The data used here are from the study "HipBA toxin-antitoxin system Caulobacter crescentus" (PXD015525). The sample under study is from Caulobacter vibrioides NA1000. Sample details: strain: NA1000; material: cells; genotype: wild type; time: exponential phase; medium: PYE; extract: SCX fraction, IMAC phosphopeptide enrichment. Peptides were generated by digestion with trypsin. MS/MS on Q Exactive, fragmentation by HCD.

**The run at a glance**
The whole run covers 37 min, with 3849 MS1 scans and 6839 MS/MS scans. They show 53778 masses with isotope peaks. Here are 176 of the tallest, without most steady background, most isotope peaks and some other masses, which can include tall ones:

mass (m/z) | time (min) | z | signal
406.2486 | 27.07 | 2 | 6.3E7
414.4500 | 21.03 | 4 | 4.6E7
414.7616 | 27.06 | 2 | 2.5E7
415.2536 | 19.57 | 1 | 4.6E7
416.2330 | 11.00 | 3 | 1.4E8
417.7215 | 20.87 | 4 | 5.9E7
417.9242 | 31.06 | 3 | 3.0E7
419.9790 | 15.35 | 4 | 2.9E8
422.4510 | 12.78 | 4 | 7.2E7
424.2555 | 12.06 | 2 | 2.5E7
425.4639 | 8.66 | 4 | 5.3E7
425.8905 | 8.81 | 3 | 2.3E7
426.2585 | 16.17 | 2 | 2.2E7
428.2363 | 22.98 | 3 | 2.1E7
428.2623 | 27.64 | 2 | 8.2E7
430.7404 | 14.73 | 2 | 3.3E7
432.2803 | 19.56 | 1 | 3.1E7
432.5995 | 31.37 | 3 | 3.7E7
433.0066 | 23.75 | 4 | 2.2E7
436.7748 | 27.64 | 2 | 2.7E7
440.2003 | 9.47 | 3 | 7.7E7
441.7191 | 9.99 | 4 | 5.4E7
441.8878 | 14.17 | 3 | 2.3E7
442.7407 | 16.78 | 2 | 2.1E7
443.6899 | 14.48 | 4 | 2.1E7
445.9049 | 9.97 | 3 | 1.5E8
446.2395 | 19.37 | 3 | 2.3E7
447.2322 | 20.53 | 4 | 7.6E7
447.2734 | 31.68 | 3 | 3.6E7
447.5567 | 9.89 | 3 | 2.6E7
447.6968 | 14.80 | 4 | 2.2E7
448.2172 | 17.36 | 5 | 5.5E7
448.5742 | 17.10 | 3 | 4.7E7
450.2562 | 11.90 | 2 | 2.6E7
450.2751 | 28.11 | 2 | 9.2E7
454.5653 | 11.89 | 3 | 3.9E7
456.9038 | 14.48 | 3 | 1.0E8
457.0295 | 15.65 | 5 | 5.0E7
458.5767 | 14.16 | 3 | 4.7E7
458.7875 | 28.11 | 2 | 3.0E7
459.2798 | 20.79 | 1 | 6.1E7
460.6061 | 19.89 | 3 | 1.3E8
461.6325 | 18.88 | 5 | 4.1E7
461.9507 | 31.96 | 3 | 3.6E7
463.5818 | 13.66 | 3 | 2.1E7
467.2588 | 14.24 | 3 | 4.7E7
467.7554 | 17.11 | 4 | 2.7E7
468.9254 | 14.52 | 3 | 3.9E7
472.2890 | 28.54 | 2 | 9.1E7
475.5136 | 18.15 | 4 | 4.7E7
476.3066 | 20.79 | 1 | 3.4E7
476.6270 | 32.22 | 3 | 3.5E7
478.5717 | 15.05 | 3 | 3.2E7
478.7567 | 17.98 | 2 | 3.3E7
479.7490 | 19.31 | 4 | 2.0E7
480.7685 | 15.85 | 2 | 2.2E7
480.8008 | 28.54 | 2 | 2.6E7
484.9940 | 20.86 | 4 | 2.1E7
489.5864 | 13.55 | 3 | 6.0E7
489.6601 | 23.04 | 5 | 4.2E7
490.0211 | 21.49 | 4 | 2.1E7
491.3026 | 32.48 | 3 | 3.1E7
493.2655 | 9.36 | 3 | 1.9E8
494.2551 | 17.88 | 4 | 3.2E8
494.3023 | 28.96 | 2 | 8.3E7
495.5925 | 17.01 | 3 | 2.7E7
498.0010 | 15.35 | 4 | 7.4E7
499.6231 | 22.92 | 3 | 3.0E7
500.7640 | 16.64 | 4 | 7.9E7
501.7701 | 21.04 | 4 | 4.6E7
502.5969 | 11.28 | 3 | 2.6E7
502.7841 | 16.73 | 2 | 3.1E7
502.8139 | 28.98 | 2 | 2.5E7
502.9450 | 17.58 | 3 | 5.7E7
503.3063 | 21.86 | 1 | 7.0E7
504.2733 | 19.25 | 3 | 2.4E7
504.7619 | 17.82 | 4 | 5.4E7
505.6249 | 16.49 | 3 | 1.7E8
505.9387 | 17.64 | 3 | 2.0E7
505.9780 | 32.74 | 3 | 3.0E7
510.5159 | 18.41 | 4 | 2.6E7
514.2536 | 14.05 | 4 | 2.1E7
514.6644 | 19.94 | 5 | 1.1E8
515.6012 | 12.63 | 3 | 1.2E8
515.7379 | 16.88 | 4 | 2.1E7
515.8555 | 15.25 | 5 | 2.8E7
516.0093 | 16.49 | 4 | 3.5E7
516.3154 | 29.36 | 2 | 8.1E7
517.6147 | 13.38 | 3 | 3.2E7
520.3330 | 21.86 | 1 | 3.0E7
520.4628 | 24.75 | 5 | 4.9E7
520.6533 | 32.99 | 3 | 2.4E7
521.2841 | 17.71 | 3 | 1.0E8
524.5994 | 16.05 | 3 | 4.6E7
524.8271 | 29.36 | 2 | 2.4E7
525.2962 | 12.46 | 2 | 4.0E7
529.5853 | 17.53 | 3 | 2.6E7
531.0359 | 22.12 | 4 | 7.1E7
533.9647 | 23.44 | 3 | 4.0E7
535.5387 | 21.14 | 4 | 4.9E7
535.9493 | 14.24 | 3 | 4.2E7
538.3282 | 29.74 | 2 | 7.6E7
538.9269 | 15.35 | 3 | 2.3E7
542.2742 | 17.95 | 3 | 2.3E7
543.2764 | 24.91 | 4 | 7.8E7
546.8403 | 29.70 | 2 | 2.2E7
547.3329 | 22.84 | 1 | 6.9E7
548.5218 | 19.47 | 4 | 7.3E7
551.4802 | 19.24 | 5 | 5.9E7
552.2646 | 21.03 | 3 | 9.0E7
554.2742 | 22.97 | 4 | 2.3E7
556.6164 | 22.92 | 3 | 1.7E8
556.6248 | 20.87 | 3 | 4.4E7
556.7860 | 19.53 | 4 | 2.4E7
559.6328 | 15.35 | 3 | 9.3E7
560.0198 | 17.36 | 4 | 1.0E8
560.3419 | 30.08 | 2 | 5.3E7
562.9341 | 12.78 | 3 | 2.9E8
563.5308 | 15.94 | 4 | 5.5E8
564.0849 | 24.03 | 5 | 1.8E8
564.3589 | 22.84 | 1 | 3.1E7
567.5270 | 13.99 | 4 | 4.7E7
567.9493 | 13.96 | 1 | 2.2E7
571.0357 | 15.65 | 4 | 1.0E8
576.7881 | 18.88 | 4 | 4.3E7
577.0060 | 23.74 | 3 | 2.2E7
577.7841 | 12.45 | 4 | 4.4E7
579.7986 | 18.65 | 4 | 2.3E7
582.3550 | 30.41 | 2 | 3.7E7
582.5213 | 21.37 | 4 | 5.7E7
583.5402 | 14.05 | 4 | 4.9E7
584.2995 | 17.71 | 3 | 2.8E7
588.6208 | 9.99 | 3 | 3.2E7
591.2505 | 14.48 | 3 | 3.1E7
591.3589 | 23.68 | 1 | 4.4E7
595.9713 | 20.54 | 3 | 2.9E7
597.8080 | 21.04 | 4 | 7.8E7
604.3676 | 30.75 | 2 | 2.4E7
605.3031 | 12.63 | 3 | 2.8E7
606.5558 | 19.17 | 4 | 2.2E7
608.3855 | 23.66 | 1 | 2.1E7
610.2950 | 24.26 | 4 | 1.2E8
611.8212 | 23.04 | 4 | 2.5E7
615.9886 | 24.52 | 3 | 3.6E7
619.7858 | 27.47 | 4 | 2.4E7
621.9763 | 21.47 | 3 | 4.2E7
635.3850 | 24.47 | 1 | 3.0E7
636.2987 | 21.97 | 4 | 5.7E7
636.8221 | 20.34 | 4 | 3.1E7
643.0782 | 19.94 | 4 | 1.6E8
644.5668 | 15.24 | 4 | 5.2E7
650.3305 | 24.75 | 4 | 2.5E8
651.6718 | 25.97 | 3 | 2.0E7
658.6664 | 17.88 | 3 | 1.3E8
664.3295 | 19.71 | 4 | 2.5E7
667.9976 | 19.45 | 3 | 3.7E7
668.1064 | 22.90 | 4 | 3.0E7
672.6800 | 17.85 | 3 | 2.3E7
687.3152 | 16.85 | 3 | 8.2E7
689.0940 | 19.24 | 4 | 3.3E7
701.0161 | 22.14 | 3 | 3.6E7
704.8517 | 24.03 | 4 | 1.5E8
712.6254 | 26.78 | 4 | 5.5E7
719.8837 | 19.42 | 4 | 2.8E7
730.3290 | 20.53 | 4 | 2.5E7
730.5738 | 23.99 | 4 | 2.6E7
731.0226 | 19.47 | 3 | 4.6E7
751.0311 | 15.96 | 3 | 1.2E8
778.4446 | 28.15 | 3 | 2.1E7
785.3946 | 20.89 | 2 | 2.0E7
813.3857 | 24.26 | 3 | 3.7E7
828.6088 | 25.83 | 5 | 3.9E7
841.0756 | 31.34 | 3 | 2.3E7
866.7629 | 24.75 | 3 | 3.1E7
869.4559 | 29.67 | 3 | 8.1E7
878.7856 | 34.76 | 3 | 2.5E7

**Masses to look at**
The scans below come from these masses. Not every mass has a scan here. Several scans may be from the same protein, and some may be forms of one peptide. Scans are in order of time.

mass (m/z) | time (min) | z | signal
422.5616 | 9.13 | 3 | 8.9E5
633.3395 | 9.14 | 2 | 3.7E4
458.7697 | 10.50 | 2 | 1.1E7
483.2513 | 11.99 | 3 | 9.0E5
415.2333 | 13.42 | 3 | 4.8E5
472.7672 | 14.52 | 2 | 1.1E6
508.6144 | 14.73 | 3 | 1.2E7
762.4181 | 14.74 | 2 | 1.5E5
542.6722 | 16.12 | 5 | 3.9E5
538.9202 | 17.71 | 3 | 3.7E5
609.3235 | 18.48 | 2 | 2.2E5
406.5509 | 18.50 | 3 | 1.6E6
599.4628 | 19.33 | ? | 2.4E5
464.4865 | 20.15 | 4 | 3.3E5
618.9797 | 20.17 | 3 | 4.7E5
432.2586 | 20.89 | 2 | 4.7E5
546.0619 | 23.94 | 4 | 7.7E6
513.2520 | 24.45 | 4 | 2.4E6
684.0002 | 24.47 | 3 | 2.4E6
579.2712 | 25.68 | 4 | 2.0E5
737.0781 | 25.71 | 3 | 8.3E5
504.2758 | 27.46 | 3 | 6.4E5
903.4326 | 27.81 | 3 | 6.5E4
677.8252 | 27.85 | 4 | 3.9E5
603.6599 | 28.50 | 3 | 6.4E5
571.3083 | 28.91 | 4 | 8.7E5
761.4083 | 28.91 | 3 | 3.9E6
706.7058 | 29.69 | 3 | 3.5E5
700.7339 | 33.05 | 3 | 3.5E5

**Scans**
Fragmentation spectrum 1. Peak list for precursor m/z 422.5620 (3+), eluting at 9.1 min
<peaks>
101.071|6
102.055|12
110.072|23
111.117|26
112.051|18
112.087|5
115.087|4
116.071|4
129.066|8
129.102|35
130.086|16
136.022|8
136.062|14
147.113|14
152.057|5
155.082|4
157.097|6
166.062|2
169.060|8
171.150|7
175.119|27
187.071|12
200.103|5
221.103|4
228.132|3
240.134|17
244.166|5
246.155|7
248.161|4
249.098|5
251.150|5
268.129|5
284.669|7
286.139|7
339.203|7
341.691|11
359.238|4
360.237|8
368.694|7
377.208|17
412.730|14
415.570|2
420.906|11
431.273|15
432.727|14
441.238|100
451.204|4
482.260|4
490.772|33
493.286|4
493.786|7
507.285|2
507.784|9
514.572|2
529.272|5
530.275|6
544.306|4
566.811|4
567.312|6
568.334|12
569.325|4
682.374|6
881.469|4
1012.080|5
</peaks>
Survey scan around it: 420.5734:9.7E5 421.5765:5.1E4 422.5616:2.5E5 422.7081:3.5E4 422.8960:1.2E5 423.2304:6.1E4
ID: EGVVGAANHAGKR, probability 99%
From: DNA translocase FtsK (ftsK, Q9A262)
Identified fragments: 175.12 (y1) | 360.24 (y3) | 431.27 (y4) | 568.33 (y5) | 284.67 (y5^2) | 682.37 (y6) | 341.69 (y6^2) | 377.21 (y7^2) | 412.73 (y8^2) | 881.47 (y9) | 441.24 (y9^2) | 490.77 (y10^2) | 187.07 (b2) | 286.14 (b3) | 368.69 (y7-17^2) | 432.73 (y9-17^2) | 482.26 (y10-17^2) | 169.06 (b2-18) | 268.13 (b3-18) | 102.06 (a1) | 101.07 (internal GA-28) | 129.07 (internal GA) | 129.10 (internal GV-28) | 157.10 (internal GV) | 200.10 (internal GAA) | 228.13 (internal VGA) | 110.07 (imm(H)) | 112.09 (imm(R-17))

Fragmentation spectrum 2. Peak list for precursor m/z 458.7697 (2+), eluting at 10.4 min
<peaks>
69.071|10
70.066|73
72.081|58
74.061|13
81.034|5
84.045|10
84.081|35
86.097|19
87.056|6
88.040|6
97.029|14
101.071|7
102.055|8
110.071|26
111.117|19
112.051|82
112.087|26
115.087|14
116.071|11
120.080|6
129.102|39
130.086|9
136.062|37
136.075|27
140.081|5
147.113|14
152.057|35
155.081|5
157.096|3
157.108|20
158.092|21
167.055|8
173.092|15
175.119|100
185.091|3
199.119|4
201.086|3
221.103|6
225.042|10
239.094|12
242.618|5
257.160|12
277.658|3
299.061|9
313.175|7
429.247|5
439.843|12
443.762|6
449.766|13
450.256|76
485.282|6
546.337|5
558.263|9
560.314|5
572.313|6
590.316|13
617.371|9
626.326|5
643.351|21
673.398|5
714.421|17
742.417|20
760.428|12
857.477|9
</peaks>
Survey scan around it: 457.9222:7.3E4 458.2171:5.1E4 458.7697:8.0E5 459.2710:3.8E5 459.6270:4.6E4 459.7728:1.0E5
ID: RSIQSAVR, probability 99%
From: Small ribosomal subunit protein uS3 (rpsC, B8H4E0)
Identified fragments: 175.12 (y1) | 560.31 (y5) | 673.40 (y6) | 760.43 (y7) | 485.28 (b4) | 572.31 (b5) | 643.35 (b6) | 742.42 (b7) | 157.11 (y1-18) | 158.09 (y1-17) | 257.16 (y2-17) | 277.66 (b5-18^2) | 626.33 (b6-17) | 313.18 (b6-18^2) | 714.42 (a7) | 449.77 (precursor-18^2) | 450.26 (precursor-17^2) | 72.08 (imm(V)) | 84.05 (imm(Q-17)) | 86.10 (imm(L/I)) | 101.07 (imm(Q)) | 112.09 (imm(R-17))

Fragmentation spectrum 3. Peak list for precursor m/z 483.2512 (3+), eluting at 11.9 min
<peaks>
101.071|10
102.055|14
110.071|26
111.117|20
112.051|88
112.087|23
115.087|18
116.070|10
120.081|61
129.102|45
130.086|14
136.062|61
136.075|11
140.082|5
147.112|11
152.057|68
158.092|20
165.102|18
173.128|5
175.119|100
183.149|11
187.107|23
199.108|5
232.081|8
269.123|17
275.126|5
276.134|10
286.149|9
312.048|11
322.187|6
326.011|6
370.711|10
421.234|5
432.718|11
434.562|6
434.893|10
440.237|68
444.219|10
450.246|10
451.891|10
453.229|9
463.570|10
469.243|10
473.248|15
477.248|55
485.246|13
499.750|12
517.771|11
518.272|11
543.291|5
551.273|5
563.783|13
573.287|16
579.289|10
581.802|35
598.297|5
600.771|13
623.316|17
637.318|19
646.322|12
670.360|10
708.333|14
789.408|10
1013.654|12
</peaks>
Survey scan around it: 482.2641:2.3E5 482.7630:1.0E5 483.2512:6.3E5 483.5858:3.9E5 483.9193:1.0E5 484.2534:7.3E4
ID: ERQAVREEQFR, probability 99%
From: PspA/IM30 family regulatory protein (CCNA_02447, A0A0H3CC43)
Identified fragments: 175.12 (y1) | 322.19 (y2) | 450.25 (y3) | 579.29 (y4) | 708.33 (y5) | 432.72 (y6^2) | 517.77 (y8^2) | 581.80 (y9^2) | 440.24 (y10^3) | 286.15 (b2) | 485.25 (b4) | 370.71 (b6^2) | 499.75 (b8^2) | 563.78 (b9^2) | 637.32 (b10^2) | 158.09 (y1-17) | 473.25 (y7-18^2) | 573.29 (y9-17^2) | 269.12 (b2-17) | 102.06 (a1) | 477.25 (precursor-18^3) | 101.07 (imm(Q)) | 112.09 (imm(R-17)) | 120.08 (imm(F)) | 518.27 (y8^2 isotope)

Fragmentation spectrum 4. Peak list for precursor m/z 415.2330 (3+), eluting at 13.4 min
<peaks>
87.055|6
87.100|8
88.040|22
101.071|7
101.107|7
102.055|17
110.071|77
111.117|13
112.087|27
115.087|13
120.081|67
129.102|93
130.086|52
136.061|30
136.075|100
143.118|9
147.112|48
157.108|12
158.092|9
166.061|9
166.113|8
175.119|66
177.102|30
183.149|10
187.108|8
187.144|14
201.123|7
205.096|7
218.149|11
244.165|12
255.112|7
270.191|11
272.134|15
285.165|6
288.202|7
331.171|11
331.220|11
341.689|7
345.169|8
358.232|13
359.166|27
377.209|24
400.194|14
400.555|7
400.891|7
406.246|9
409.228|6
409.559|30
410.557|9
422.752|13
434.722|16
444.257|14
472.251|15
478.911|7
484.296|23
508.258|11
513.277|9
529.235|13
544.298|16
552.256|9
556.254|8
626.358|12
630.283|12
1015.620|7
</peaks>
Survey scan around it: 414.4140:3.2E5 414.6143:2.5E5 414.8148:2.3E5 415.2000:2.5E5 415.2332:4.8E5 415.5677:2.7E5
ID: RQDETLGLRR, probability 99%
From: Endonuclease/exonuclease/phosphatase family protein (CCNA_01656, A0A0H3C8H1)
Identified fragments: 175.12 (y1) | 331.22 (y2) | 166.11 (y2^2) | 358.23 (y6^2) | 422.75 (y7^2) | 544.30 (y9^2) | 285.17 (b2) | 400.19 (b3) | 529.24 (b4) | 630.28 (b5) | 157.11 (y1-18) | 158.09 (y1-17) | 484.30 (y4-17) | 409.23 (precursor-18^3) | 409.56 (precursor-17^3) | 88.04 (imm(D)) | 101.07 (imm(Q)) | 102.06 (imm(E)) | 112.09 (imm(R-17))

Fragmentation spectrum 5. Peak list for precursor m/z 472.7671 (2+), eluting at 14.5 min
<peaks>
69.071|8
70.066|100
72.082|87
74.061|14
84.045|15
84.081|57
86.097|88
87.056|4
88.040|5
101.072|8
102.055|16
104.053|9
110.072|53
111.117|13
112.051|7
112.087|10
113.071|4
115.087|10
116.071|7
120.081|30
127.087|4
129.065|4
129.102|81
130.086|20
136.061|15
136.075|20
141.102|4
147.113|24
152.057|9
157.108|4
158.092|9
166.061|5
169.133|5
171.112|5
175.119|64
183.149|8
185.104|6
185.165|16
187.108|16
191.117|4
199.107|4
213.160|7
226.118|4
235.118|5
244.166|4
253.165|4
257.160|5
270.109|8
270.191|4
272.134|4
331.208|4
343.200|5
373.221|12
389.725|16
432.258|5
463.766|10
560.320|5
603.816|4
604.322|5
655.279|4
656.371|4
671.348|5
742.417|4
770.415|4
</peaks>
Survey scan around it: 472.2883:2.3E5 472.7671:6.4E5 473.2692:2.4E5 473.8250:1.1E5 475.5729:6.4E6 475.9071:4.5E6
Relative to scan 2, the neutral mass is about 27.99 Da heavier. Recurring here: scan 2's y1 and y5. Moved by the same mass: scan 2's b6 to 671.35, b7 to 770.42.
ID: [Formyl]-RSIQSAVR, probability 55%
From: Small ribosomal subunit protein uS3 (rpsC, B8H4E0), if the peptide is right
Identified fragments: 175.12 (y1) | 432.26 (y4) | 560.32 (y5) | 185.10 (b1) | 272.13 (b2) | 671.35 (b6) | 770.42 (b7) | 158.09 (y1-17) | 257.16 (y2-17) | 656.37 (y6-17) | 742.42 (y7-18) | 157.11 (a1) | 463.77 (precursor-18^2) | 72.08 (imm(V)) | 84.05 (imm(Q-17)) | 86.10 (imm(L/I)) | 101.07 (imm(Q)) | 112.09 (imm(R-17))

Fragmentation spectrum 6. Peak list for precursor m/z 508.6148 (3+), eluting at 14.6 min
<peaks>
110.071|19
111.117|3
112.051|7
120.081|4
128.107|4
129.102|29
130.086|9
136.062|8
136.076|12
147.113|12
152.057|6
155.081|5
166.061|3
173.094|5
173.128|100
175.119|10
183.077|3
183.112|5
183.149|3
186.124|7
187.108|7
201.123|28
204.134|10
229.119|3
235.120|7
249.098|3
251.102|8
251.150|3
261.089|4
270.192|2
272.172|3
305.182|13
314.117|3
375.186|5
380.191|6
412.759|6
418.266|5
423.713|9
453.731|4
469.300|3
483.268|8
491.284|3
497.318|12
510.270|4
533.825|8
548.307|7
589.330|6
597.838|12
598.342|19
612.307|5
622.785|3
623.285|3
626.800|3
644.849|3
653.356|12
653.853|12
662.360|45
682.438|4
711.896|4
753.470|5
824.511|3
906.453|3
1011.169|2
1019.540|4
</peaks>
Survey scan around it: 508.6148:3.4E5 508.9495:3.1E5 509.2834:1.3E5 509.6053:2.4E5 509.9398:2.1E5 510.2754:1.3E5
ID: TVEVNGNRVHLTGK, probability 99%
From: Cell cycle transcriptional regulator CtrA (ctrA, B8H358)
Identified fragments: 147.11 (y1) | 204.13 (y2) | 305.18 (y3) | 418.27 (y4) | 491.28 (y9^2) | 548.31 (y10^2) | 597.84 (y11^2) | 662.36 (y12^2) | 711.90 (y13^2) | 201.12 (b2) | 129.10 (y1-18) | 130.09 (y1-17) | 186.12 (y2-18) | 187.11 (y2-17) | 589.33 (y11-17^2) | 653.36 (y12-18^2) | 653.85 (y12-17^2) | 183.11 (b2-18) | 173.13 (a2) | 229.12 (internal VE) | 251.15 (internal HL) | 110.07 (imm(H))
Looks chimeric with: EAMEEIAAGKPPRK (3+), giving 497.32 (y4) | 682.44 (y6) | 753.47 (y7) | 824.51 (y8)

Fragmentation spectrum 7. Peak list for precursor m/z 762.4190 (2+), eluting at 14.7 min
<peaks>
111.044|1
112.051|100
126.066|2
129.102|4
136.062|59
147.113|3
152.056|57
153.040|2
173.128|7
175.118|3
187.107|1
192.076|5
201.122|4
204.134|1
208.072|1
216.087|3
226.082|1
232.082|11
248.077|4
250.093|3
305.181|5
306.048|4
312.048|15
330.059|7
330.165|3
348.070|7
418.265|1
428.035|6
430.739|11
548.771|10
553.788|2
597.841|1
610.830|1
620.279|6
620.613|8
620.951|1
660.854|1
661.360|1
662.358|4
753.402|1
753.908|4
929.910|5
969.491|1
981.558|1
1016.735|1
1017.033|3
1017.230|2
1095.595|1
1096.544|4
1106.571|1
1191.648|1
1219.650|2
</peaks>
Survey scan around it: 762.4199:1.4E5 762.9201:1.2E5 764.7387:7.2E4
Same neutral mass as scan 6, in a different charge state and at about the same time. Shared peaks include that scan's b2, y1, y2, y3, y4, y11^2 and y12^2.
ID: TVEVNGNRVHLTGK, probability 90%
From: Cell cycle transcriptional regulator CtrA (ctrA, B8H358)
Identified fragments: 147.11 (y1) | 204.13 (y2) | 305.18 (y3) | 418.27 (y4) | 981.56 (y9) | 1095.60 (y10) | 597.84 (y11^2) | 662.36 (y12^2) | 201.12 (b2) | 330.17 (b3) | 1106.57 (b10) | 553.79 (b10^2) | 1219.65 (b11) | 660.85 (b12^2) | 129.10 (y1-18) | 187.11 (y2-17) | 173.13 (a2) | 753.91 (precursor-17^2) | 661.36 (b12^2 isotope)

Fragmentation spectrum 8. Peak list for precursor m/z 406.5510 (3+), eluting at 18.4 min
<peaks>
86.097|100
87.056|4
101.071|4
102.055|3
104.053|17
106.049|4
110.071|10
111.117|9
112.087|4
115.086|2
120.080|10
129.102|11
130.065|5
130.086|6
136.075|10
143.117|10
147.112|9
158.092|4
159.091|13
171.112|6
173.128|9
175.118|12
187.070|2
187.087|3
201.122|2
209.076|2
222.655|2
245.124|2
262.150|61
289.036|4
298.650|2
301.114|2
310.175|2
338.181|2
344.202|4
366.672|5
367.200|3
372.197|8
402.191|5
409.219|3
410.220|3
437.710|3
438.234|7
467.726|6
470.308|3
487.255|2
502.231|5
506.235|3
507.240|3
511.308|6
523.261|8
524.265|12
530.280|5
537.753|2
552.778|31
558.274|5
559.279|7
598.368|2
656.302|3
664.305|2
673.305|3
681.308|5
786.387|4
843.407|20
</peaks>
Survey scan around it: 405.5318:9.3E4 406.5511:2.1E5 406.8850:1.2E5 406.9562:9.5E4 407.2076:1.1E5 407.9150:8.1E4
ID: LGINRTWDSR, probability 99%
From: Small ribosomal subunit protein uS3 (rpsC, B8H4E0)
Identified fragments: 175.12 (y1) | 262.15 (y2) | 664.31 (y5) | 467.73 (y7^2) | 524.27 (y8^2) | 552.78 (y9^2) | 171.11 (b2) | 158.09 (y1-17) | 245.12 (y2-17) | 402.19 (y6-17^2) | 143.12 (a2) | 372.20 (internal NRT) | 558.27 (internal NRTW) | 86.10 (imm(L/I)) | 87.06 (imm(N)) | 112.09 (imm(R-17)) | 159.09 (imm(W))

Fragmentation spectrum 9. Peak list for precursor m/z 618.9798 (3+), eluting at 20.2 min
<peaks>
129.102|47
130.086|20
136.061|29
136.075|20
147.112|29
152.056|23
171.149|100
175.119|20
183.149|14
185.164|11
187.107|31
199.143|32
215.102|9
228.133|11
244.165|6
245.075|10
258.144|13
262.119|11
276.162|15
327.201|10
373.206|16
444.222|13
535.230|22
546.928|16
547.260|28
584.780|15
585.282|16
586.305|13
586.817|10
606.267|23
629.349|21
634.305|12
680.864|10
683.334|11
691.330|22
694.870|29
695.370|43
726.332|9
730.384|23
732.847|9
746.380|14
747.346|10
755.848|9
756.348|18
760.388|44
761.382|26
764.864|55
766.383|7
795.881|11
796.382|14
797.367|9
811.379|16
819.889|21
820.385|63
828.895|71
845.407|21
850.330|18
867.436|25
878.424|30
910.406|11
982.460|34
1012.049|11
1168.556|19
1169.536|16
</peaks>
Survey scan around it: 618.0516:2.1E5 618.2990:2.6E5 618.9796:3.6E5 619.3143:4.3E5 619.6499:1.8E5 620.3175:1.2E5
ID: VVQFNVWHDNRSPEK, probability 99%
From: Endonuclease/exonuclease/phosphatase family protein (CCNA_01656, A0A0H3C8H1)
Identified fragments: 147.11 (y1) | 373.21 (y3) | 187.11 (y3^2) | 730.38 (y6) | 845.41 (y7) | 982.46 (y8) | 1168.56 (y9) | 584.78 (y9^2) | 634.31 (y10^2) | 691.33 (y11^2) | 764.86 (y12^2) | 828.90 (y13^2) | 878.42 (y14^2) | 199.14 (b2) | 327.20 (b3) | 129.10 (y1-18) | 130.09 (y1-17) | 258.14 (y2-18) | 756.35 (y12-17^2) | 819.89 (y13-18^2) | 820.39 (y13-17^2) | 732.85 (b12-18^2) | 171.15 (a2) | 228.13 (internal VQ) | 262.12 (internal FN) | 547.26 (internal FNVW) | 585.28 (y9^2 isotope)

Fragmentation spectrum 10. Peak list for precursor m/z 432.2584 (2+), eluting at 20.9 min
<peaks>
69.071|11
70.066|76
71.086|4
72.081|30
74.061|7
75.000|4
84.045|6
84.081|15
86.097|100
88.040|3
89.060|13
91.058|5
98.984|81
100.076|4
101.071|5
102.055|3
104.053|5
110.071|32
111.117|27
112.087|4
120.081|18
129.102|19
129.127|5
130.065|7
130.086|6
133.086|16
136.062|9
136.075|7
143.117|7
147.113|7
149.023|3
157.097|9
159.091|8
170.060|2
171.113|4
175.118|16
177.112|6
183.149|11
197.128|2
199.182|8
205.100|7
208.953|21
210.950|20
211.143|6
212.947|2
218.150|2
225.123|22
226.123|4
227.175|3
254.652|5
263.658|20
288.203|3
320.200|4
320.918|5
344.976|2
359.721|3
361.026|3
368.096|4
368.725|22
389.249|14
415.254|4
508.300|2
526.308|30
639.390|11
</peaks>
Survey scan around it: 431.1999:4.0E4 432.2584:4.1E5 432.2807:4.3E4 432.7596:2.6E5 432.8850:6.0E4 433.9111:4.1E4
ID: [Formyl]-VPLHTLR, probability 85%
From: Small ribosomal subunit protein uS3 (rpsC, B8H4E0)
Identified fragments: 175.12 (y1) | 288.20 (y2) | 389.25 (y3) | 526.31 (y4) | 263.66 (y4^2) | 639.39 (y5) | 320.20 (y5^2) | 368.73 (y6^2) | 225.12 (b2) | 508.30 (y4-18) | 254.65 (y4-18^2) | 359.72 (y6-18^2) | 100.08 (a1) | 197.13 (a2) | 183.15 (internal PL-28) | 211.14 (internal PL) | 70.07 (imm(P)) | 72.08 (imm(V)) | 74.06 (imm(T)) | 86.10 (imm(L/I)) | 110.07 (imm(H)) | 112.09 (imm(R-17))

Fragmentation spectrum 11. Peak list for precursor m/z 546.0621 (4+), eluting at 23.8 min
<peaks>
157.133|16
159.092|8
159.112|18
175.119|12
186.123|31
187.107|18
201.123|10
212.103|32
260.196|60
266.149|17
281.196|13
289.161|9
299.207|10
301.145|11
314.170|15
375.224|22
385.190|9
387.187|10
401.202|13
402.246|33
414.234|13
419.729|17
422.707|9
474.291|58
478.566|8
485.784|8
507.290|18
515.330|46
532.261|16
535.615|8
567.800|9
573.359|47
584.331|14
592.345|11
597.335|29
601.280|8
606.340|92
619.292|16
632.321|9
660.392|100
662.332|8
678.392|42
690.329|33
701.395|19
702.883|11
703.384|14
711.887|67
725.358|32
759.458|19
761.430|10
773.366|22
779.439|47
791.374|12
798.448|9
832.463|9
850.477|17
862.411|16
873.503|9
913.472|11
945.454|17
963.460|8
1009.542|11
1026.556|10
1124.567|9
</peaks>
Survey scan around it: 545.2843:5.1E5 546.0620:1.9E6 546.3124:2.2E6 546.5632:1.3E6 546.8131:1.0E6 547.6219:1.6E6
ID: GKLDGSSIRVPTPNVSVVDLK, probability 99%
From: Glyceraldehyde 3-phosphate dehydrogenase (CCNA_03358, A0A0H3CEP3)
Identified fragments: 260.20 (y2) | 375.22 (y3) | 474.29 (y4) | 573.36 (y5) | 660.39 (y6) | 759.46 (y7) | 873.50 (y8) | 485.78 (y9^2) | 186.12 (b2) | 299.21 (b3) | 414.23 (b4) | 507.29 (b10^2) | 606.34 (b12^2) | 711.89 (b14^2) | 281.20 (b3-18) | 597.34 (b12-18^2) | 702.88 (b14-18^2) | 1009.54 (b20-17^2) | 159.11 (internal VS-28) | 187.11 (internal VS) | 201.12 (internal SI) | 212.10 (internal PN) | 314.17 (internal VVD) | 401.20 (internal SVVD) | 703.38 (b14-18^2 isotope)

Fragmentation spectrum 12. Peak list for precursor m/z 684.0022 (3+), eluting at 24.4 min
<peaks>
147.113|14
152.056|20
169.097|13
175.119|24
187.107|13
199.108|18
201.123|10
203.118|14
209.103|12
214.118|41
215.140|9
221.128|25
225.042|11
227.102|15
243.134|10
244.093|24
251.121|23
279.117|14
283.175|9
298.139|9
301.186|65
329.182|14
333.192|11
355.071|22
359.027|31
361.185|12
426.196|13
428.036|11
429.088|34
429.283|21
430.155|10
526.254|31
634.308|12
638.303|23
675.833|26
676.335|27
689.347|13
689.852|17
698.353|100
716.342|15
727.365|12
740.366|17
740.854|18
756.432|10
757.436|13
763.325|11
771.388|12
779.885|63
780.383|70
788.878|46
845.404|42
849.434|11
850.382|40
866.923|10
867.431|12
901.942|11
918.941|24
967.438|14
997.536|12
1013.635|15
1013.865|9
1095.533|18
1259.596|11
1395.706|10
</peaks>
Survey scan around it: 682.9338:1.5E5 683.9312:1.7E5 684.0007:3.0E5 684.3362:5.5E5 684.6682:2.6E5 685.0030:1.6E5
ID: GGVFMYPWDAREPDKPGK, probability 90%
From: Fructose-1,6-bisphosphatase class 1 (fbp, Q9A8G9)
Identified fragments: 147.11 (y1) | 301.19 (y3) | 429.28 (y4) | 997.54 (y9) | 1395.71 (y12) | 698.35 (y12^2) | 779.89 (y13^2) | 845.40 (y14^2) | 918.94 (y15^2) | 214.12 (b3) | 361.19 (b4) | 187.11 (y2-17) | 283.18 (y3-18) | 1095.53 (y10-17) | 689.35 (y12-18^2) | 333.19 (a4) | 689.85 (y12-18^2 isotope) | 780.38 (y13^2 isotope)

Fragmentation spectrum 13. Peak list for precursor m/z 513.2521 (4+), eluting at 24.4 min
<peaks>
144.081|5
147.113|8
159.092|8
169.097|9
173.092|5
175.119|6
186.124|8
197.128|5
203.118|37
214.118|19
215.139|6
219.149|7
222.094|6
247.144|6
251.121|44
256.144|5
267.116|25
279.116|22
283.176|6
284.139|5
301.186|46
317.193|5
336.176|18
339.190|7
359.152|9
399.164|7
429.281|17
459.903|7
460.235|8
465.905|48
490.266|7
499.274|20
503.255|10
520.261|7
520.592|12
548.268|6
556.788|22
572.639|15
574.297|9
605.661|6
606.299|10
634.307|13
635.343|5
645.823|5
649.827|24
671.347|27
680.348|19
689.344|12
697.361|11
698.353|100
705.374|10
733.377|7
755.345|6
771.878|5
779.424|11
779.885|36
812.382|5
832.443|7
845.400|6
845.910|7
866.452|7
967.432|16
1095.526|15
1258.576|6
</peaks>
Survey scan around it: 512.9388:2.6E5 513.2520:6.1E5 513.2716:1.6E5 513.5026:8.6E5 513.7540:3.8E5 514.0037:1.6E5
Same neutral mass as scan 12, at another charge and at about the same time. Recurring here: scan 12's b3, y1, y3, y4, y12^2, y13^2 and y14^2.
ID: GGVFMYPWDAREPDKPGK, probability 99%
From: Fructose-1,6-bisphosphatase class 1 (fbp, Q9A8G9)
Identified fragments: 147.11 (y1) | 301.19 (y3) | 429.28 (y4) | 499.27 (y9^2) | 556.79 (y10^2) | 649.83 (y11^2) | 698.35 (y12^2) | 465.91 (y12^3) | 779.89 (y13^2) | 520.26 (y13^3) | 845.40 (y14^2) | 214.12 (b3) | 283.18 (y3-18) | 490.27 (y9-18^2) | 689.34 (y12-18^2) | 186.12 (a3) | 219.15 (internal VF-28) | 247.14 (internal VF) | 251.12 (internal FM-28) | 256.14 (internal PW-28) | 279.12 (internal FM) | 284.14 (internal PW) | 399.16 (internal PWD) | 755.35 (internal PWDARE) | 159.09 (imm(W)) | 520.59 (y13^3 isotope)

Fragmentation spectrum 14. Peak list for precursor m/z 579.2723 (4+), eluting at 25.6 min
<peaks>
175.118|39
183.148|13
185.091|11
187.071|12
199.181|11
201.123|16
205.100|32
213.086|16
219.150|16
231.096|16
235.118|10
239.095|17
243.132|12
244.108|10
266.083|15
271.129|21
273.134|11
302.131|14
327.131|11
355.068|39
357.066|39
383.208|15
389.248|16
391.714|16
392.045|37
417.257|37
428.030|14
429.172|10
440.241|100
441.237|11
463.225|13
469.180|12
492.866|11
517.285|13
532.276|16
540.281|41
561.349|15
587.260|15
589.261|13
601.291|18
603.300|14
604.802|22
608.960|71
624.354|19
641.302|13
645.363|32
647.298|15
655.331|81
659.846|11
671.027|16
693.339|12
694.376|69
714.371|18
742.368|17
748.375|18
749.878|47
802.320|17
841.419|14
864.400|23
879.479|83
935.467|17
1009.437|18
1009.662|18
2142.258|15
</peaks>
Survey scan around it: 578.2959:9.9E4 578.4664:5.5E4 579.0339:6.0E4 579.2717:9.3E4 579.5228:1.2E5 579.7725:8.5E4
ID: GEQNWGFWTEAEPHLDNRK, probability 99%
From: Choline dehydrogenase (CCNA_02725, A0A0H3CBD0)
Identified fragments: 417.26 (y3) | 532.28 (y4) | 645.36 (y5) | 391.71 (y6^2) | 879.48 (y7) | 440.24 (y7^2) | 540.28 (y9^2) | 604.80 (y10^2) | 655.33 (y11^2) | 748.38 (y12^2) | 187.07 (b2) | 429.17 (b4) | 383.21 (y6-17^2) | 841.42 (y14-18^2) | 802.32 (b7-17)

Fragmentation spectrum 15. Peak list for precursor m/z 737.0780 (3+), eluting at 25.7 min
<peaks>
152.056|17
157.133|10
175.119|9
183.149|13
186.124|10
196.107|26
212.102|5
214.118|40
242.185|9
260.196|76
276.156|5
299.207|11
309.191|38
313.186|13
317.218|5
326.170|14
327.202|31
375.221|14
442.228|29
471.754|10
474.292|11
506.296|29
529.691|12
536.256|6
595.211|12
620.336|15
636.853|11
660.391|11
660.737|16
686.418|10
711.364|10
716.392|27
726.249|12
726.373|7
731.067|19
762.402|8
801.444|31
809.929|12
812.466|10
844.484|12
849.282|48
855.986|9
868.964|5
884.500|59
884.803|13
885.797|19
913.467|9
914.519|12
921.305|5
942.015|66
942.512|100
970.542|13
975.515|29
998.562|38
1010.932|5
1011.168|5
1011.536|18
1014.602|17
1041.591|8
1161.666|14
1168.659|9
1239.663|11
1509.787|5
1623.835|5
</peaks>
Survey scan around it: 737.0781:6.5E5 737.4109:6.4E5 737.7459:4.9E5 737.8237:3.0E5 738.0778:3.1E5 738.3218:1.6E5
Against scan 11, this peptide measures about 27.99 Da heavier. The peaks in common include that scan's y2, y3, y4 and y6. Shifted by that mass, divided by the ion's charge: that scan's b2 to 214.12, b3 to 327.20, b4 to 442.23, b12^2 to 620.34.
ID: [Formyl]-GKLDGSSIRVPTPNVSVVDLK, probability 85%
From: Glyceraldehyde 3-phosphate dehydrogenase (CCNA_03358, A0A0H3CEP3)
Identified fragments: 260.20 (y2) | 375.22 (y3) | 474.29 (y4) | 660.39 (y6) | 970.54 (y9) | 1168.66 (y11) | 812.47 (y15^2) | 855.99 (y16^2) | 884.50 (y17^2) | 942.02 (y18^2) | 998.56 (y19^2) | 214.12 (b2) | 327.20 (b3) | 442.23 (b4) | 942.51 (b9) | 471.75 (b9^2) | 1239.66 (b12) | 620.34 (b12^2) | 975.52 (b19^2) | 242.19 (y2-18) | 196.11 (b2-18) | 309.19 (b3-18) | 809.93 (b16-18^2) | 186.12 (a2) | 299.21 (a3) | 731.07 (precursor-18^3) | 212.10 (internal PN)

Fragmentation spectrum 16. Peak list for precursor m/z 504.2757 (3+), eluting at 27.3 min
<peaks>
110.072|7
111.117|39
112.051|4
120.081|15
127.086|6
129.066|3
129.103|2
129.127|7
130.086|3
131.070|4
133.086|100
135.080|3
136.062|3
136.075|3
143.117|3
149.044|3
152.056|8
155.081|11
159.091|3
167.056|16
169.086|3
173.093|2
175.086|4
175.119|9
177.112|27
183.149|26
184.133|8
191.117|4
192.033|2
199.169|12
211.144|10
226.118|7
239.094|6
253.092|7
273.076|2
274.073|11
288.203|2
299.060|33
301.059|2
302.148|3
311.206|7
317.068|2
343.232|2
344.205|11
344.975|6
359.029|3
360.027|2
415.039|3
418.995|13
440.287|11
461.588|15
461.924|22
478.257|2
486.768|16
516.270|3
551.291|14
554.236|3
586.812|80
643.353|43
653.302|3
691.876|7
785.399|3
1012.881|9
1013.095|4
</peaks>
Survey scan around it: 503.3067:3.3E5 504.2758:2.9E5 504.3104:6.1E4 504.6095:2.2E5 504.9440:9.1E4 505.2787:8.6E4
ID: AGPLAEGLDRLGWR, probability 99%
From: Cyclic di-GMP effector protein PopA (popA, A0A0H3C8I4)
Identified fragments: 175.12 (y1) | 344.21 (y5^2) | 486.77 (y8^2) | 551.29 (y9^2) | 586.81 (y10^2) | 643.35 (y11^2) | 691.88 (y12^2) | 461.59 (y12^3) | 129.07 (b2) | 226.12 (b3) | 785.40 (y6-17) | 478.26 (y8-17^2) | 159.09 (imm(W)) | 461.92 (y12^3 isotope)

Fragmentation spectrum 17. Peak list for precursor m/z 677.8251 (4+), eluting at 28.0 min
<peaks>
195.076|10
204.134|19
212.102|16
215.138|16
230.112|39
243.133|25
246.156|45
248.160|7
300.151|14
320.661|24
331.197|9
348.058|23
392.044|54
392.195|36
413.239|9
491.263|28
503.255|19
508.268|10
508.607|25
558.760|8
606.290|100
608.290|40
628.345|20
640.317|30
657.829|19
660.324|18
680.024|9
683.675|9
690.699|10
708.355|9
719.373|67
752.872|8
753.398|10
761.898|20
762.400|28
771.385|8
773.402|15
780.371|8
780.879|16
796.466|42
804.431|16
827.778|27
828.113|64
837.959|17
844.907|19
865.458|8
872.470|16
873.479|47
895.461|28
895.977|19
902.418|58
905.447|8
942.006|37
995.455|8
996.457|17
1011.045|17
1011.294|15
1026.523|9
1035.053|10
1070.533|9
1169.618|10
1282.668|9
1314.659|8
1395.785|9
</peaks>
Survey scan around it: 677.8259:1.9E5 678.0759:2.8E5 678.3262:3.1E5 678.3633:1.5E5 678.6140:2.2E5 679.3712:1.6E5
ID: YDSVHGRFPGVVTSGEDWIDVGMGK, probability 99%
From: Glyceraldehyde 3-phosphate dehydrogenase (CCNA_03358, A0A0H3CEP3)
Identified fragments: 204.13 (y2) | 392.20 (y4) | 491.26 (y5) | 606.29 (y6) | 719.37 (y7) | 905.45 (y8) | 558.76 (b10^2) | 608.29 (b11^2) | 1314.66 (b12) | 657.83 (b12^2) | 708.36 (b13^2) | 780.37 (b15^2) | 844.91 (b16^2) | 902.42 (b17^2) | 995.46 (b18^2) | 771.39 (b15-18^2)

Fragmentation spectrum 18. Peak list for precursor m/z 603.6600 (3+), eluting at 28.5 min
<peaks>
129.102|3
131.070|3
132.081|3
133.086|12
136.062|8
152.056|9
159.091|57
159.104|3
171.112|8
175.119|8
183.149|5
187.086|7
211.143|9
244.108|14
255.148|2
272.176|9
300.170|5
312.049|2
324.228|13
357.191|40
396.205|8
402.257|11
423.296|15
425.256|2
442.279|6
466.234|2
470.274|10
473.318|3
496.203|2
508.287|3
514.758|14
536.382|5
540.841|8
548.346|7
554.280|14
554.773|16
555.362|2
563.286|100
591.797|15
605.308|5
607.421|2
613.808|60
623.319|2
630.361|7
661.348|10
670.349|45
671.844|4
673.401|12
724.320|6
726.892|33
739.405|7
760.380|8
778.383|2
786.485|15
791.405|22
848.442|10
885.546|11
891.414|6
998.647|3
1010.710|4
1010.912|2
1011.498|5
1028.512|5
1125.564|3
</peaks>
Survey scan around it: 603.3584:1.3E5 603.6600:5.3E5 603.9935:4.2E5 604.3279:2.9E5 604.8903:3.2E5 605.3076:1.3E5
ID: LGWLLTPPGEDLDRAR, probability 99%
From: Aminotransferase (CCNA_02539, A0A0H3CCD5)
Identified fragments: 175.12 (y1) | 402.26 (y3) | 630.36 (y5) | 466.23 (y8^2) | 1028.51 (y9) | 514.76 (y9^2) | 1125.56 (y10) | 563.29 (y10^2) | 613.81 (y11^2) | 670.35 (y12^2) | 726.89 (y13^2) | 848.44 (y15^2) | 171.11 (b2) | 357.19 (b3) | 470.27 (b4) | 554.28 (y10-18^2) | 554.77 (y10-17^2) | 661.35 (y12-18^2) | 442.28 (a4) | 244.11 (internal GW) | 272.18 (internal WL-28) | 300.17 (internal WL) | 496.20 (internal PPGED) | 159.09 (imm(W))

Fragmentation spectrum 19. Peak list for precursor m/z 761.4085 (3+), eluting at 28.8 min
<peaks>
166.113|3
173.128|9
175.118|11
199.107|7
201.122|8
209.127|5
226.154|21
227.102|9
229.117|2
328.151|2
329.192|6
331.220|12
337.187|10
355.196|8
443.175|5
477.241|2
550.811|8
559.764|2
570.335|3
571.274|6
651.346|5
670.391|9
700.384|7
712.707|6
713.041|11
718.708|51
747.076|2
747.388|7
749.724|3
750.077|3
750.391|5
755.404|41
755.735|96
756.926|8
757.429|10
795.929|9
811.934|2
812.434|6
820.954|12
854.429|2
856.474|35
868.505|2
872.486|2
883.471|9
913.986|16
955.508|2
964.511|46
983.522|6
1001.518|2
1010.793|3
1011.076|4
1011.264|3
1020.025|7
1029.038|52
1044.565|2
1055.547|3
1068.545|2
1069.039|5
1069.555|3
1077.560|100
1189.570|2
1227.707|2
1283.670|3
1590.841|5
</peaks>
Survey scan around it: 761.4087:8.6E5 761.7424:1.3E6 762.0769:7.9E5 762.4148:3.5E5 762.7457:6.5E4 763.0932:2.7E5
ID: KPETDAQLVAESIAQQLERR, probability 99%
From: Small ribosomal subunit protein uS3 (rpsC, B8H4E0)
Identified fragments: 175.12 (y1) | 331.22 (y2) | 166.11 (y2^2) | 550.81 (y9^2) | 700.38 (y12^2) | 756.93 (y13^2) | 820.95 (y14^2) | 856.47 (y15^2) | 913.99 (y16^2) | 964.51 (y17^2) | 1029.04 (y18^2) | 1077.56 (y19^2) | 718.71 (y19^3) | 226.15 (b2) | 355.20 (b3) | 571.27 (b5) | 812.43 (y6-17) | 883.47 (y7-17) | 1283.67 (y11-17) | 955.51 (y17-18^2) | 1020.03 (y18-18^2) | 1068.55 (y19-18^2) | 1069.04 (y19-17^2) | 209.13 (b2-17) | 337.19 (b3-18) | 755.40 (precursor-18^3) | 755.74 (precursor-17^3) | 173.13 (internal SI-28) | 199.11 (internal PE-28) | 201.12 (internal SI) | 227.10 (internal PE) | 328.15 (internal PET) | 443.18 (internal PETD) | 757.43 (y13^2 isotope)

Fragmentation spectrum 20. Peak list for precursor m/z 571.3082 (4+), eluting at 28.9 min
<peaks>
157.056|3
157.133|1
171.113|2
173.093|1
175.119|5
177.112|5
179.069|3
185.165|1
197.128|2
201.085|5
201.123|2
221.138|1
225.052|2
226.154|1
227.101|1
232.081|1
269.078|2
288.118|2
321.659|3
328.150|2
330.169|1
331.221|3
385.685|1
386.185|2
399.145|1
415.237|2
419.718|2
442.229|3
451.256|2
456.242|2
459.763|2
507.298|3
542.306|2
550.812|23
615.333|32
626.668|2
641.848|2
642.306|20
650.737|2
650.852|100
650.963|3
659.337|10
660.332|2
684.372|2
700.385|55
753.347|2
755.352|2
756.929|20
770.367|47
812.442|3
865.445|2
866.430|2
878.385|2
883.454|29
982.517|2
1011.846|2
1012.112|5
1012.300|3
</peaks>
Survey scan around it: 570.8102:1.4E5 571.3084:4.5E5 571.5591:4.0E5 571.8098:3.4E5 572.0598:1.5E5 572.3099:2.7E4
Same neutral mass as scan 19, at another charge and at about the same time. The peaks in common include scan 19's b2, y1, y2, y9^2, y12^2 and y13^2.
ID: KPETDAQLVAESIAQQLERR, probability 99%
From: Small ribosomal subunit protein uS3 (rpsC, B8H4E0)
Identified fragments: 175.12 (y1) | 331.22 (y2) | 415.24 (y6^2) | 507.30 (y8^2) | 550.81 (y9^2) | 615.33 (y10^2) | 650.85 (y11^2) | 700.39 (y12^2) | 756.93 (y13^2) | 226.15 (b2) | 456.24 (b4) | 642.31 (b6) | 321.66 (b6^2) | 770.37 (b7) | 385.69 (b7^2) | 883.45 (b8) | 442.23 (b8^2) | 982.52 (b9) | 684.37 (y5-17) | 812.44 (y6-17) | 542.31 (y9-17^2) | 641.85 (y11-18^2) | 753.35 (b7-17) | 865.45 (b8-18) | 866.43 (b8-17) | 171.11 (internal VA) | 173.09 (internal AE-28) | 201.09 (internal AE) | 201.12 (internal SI) | 227.10 (internal PE) | 288.12 (internal TDA) | 328.15 (internal PET)

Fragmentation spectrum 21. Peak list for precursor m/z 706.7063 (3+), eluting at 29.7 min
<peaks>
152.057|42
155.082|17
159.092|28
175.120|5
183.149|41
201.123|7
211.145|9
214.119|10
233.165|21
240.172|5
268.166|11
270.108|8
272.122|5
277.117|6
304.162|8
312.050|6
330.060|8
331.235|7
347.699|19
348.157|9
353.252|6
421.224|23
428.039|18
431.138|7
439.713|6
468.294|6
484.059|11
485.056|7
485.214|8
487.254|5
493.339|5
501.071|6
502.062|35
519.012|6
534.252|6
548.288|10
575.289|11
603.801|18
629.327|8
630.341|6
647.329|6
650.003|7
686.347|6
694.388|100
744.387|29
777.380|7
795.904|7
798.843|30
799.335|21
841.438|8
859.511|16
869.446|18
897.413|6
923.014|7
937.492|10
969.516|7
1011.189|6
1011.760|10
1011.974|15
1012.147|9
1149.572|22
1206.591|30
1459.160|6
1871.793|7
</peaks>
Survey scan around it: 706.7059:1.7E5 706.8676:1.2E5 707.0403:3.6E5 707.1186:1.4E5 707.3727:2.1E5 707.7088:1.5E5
ID: LGPIFEAAIGPDGWPEHLAK, probability 90%
From: Truncated hemoglobin (CCNA_03152, A0A0H3CE28)
Identified fragments: 331.24 (y3) | 468.29 (y4) | 694.39 (y6) | 347.70 (y6^2) | 937.49 (y8) | 1149.57 (y10) | 575.29 (y10^2) | 1206.59 (y11) | 603.80 (y11^2) | 795.90 (y15^2) | 650.00 (y18^3) | 268.17 (b3) | 201.12 (y2-17) | 240.17 (a3) | 270.11 (internal GPD) | 348.16 (internal FEA) | 487.25 (internal PIFE) | 548.29 (internal PEHLA) | 629.33 (internal PIFEAA) | 159.09 (imm(W))

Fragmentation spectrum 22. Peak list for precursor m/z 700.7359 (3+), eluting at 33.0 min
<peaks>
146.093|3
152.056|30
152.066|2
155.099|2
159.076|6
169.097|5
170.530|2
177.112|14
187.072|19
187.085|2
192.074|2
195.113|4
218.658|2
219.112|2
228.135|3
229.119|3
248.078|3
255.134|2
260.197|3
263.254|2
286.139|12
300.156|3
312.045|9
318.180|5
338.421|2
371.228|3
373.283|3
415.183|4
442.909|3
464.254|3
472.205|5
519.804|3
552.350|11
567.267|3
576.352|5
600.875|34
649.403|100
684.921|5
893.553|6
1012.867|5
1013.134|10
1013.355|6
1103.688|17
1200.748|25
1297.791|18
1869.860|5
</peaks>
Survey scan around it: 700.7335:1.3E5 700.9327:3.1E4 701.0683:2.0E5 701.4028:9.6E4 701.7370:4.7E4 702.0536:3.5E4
ID: GELDGLFAPPPLAIAHQLIK, probability 99%
From: NAD(+) diphosphatase (CCNA_00267, A0A0H3C5J2)
Identified fragments: 260.20 (y2) | 373.28 (y3) | 893.55 (y8) | 1103.69 (y10) | 552.35 (y10^2) | 1200.75 (y11) | 600.88 (y11^2) | 1297.79 (y12) | 649.40 (y12^2) | 684.92 (y13^2) | 187.07 (b2) | 300.16 (b3) | 415.18 (b4) | 472.21 (b5) | 159.08 (a2) | 169.10 (internal AP) | 195.11 (internal PP) | 219.11 (internal FA) | 229.12 (internal LD) | 286.14 (internal LDG) | 318.18 (internal GLF)

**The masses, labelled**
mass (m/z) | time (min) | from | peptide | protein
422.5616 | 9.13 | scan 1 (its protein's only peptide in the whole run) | EGVVGAANHAGKR | ftsK (rests on one peptide)
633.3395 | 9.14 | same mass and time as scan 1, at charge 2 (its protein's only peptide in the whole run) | EGVVGAANHAGKR | ftsK (rests on one peptide)
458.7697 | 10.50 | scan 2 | RSIQSAVR | rpsC
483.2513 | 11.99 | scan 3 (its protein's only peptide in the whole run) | ERQAVREEQFR | PspA/IM30 family regulatory protein (A0A0H3CC43) (rests on one peptide)
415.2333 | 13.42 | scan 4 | RQDETLGLRR | Endonuclease/exonuclease/phosphatase family protein (A0A0H3C8H1)
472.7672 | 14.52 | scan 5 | [Formyl]-RSIQSAVR (uncertain) | rpsC, if the peptide is right
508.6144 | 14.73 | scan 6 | TVEVNGNRVHLTGK | ctrA
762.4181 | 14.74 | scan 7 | TVEVNGNRVHLTGK | ctrA
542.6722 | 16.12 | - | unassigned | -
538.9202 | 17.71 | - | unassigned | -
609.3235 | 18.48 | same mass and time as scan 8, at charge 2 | LGINRTWDSR | rpsC
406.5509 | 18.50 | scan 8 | LGINRTWDSR | rpsC
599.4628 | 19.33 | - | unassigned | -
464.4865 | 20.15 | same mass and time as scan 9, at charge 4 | VVQFNVWHDNRSPEK | Endonuclease/exonuclease/phosphatase family protein (A0A0H3C8H1)
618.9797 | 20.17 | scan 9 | VVQFNVWHDNRSPEK | Endonuclease/exonuclease/phosphatase family protein (A0A0H3C8H1)
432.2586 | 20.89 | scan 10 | [Formyl]-VPLHTLR | rpsC
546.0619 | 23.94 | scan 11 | GKLDGSSIRVPTPNVSVVDLK | Glyceraldehyde 3-phosphate dehydrogenase (A0A0H3CEP3)
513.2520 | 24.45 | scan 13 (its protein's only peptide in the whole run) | GGVFMYPWDAREPDKPGK | fbp (rests on one peptide)
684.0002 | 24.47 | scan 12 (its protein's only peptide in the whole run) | GGVFMYPWDAREPDKPGK | fbp (rests on one peptide)
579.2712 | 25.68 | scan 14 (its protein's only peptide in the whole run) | GEQNWGFWTEAEPHLDNRK | Choline dehydrogenase (A0A0H3CBD0) (rests on one peptide)
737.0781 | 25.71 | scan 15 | [Formyl]-GKLDGSSIRVPTPNVSVVDLK | Glyceraldehyde 3-phosphate dehydrogenase (A0A0H3CEP3)
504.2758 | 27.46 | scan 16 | AGPLAEGLDRLGWR | popA
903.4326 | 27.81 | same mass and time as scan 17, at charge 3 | YDSVHGRFPGVVTSGEDWIDVGMGK | Glyceraldehyde 3-phosphate dehydrogenase (A0A0H3CEP3)
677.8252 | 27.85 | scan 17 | YDSVHGRFPGVVTSGEDWIDVGMGK | Glyceraldehyde 3-phosphate dehydrogenase (A0A0H3CEP3)
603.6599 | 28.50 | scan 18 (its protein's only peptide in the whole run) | LGWLLTPPGEDLDRAR | Aminotransferase (A0A0H3CCD5) (rests on one peptide)
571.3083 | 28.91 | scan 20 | KPETDAQLVAESIAQQLERR | rpsC
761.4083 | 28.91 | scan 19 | KPETDAQLVAESIAQQLERR | rpsC
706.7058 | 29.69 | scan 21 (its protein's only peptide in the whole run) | LGPIFEAAIGPDGWPEHLAK | Truncated hemoglobin (A0A0H3CE28) (rests on one peptide)
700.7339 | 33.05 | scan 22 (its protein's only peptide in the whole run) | GELDGLFAPPPLAIAHQLIK | NAD(+) diphosphatase (A0A0H3C5J2) (rests on one peptide)

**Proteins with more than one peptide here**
- Scans 2, 8, 10, 19 and 20: 4 peptides of Small ribosomal subunit protein uS3 (rpsC, B8H4E0). These scans cover residues 12-21, 108-127, 136-143 and 173-179 of its 250 residues. Scan 5 may belong here too.
- Scans 4 and 9: 2 peptides of Endonuclease/exonuclease/phosphatase family protein (CCNA_01656, A0A0H3C8H1). These scans cover residues 109-123 and 256-265 of its 325 residues.
- Scans 11, 15 and 17: 2 peptides of Glyceraldehyde 3-phosphate dehydrogenase (CCNA_03358, A0A0H3CEP3). These scans cover residues 49-73 and 226-246 of its 335 residues.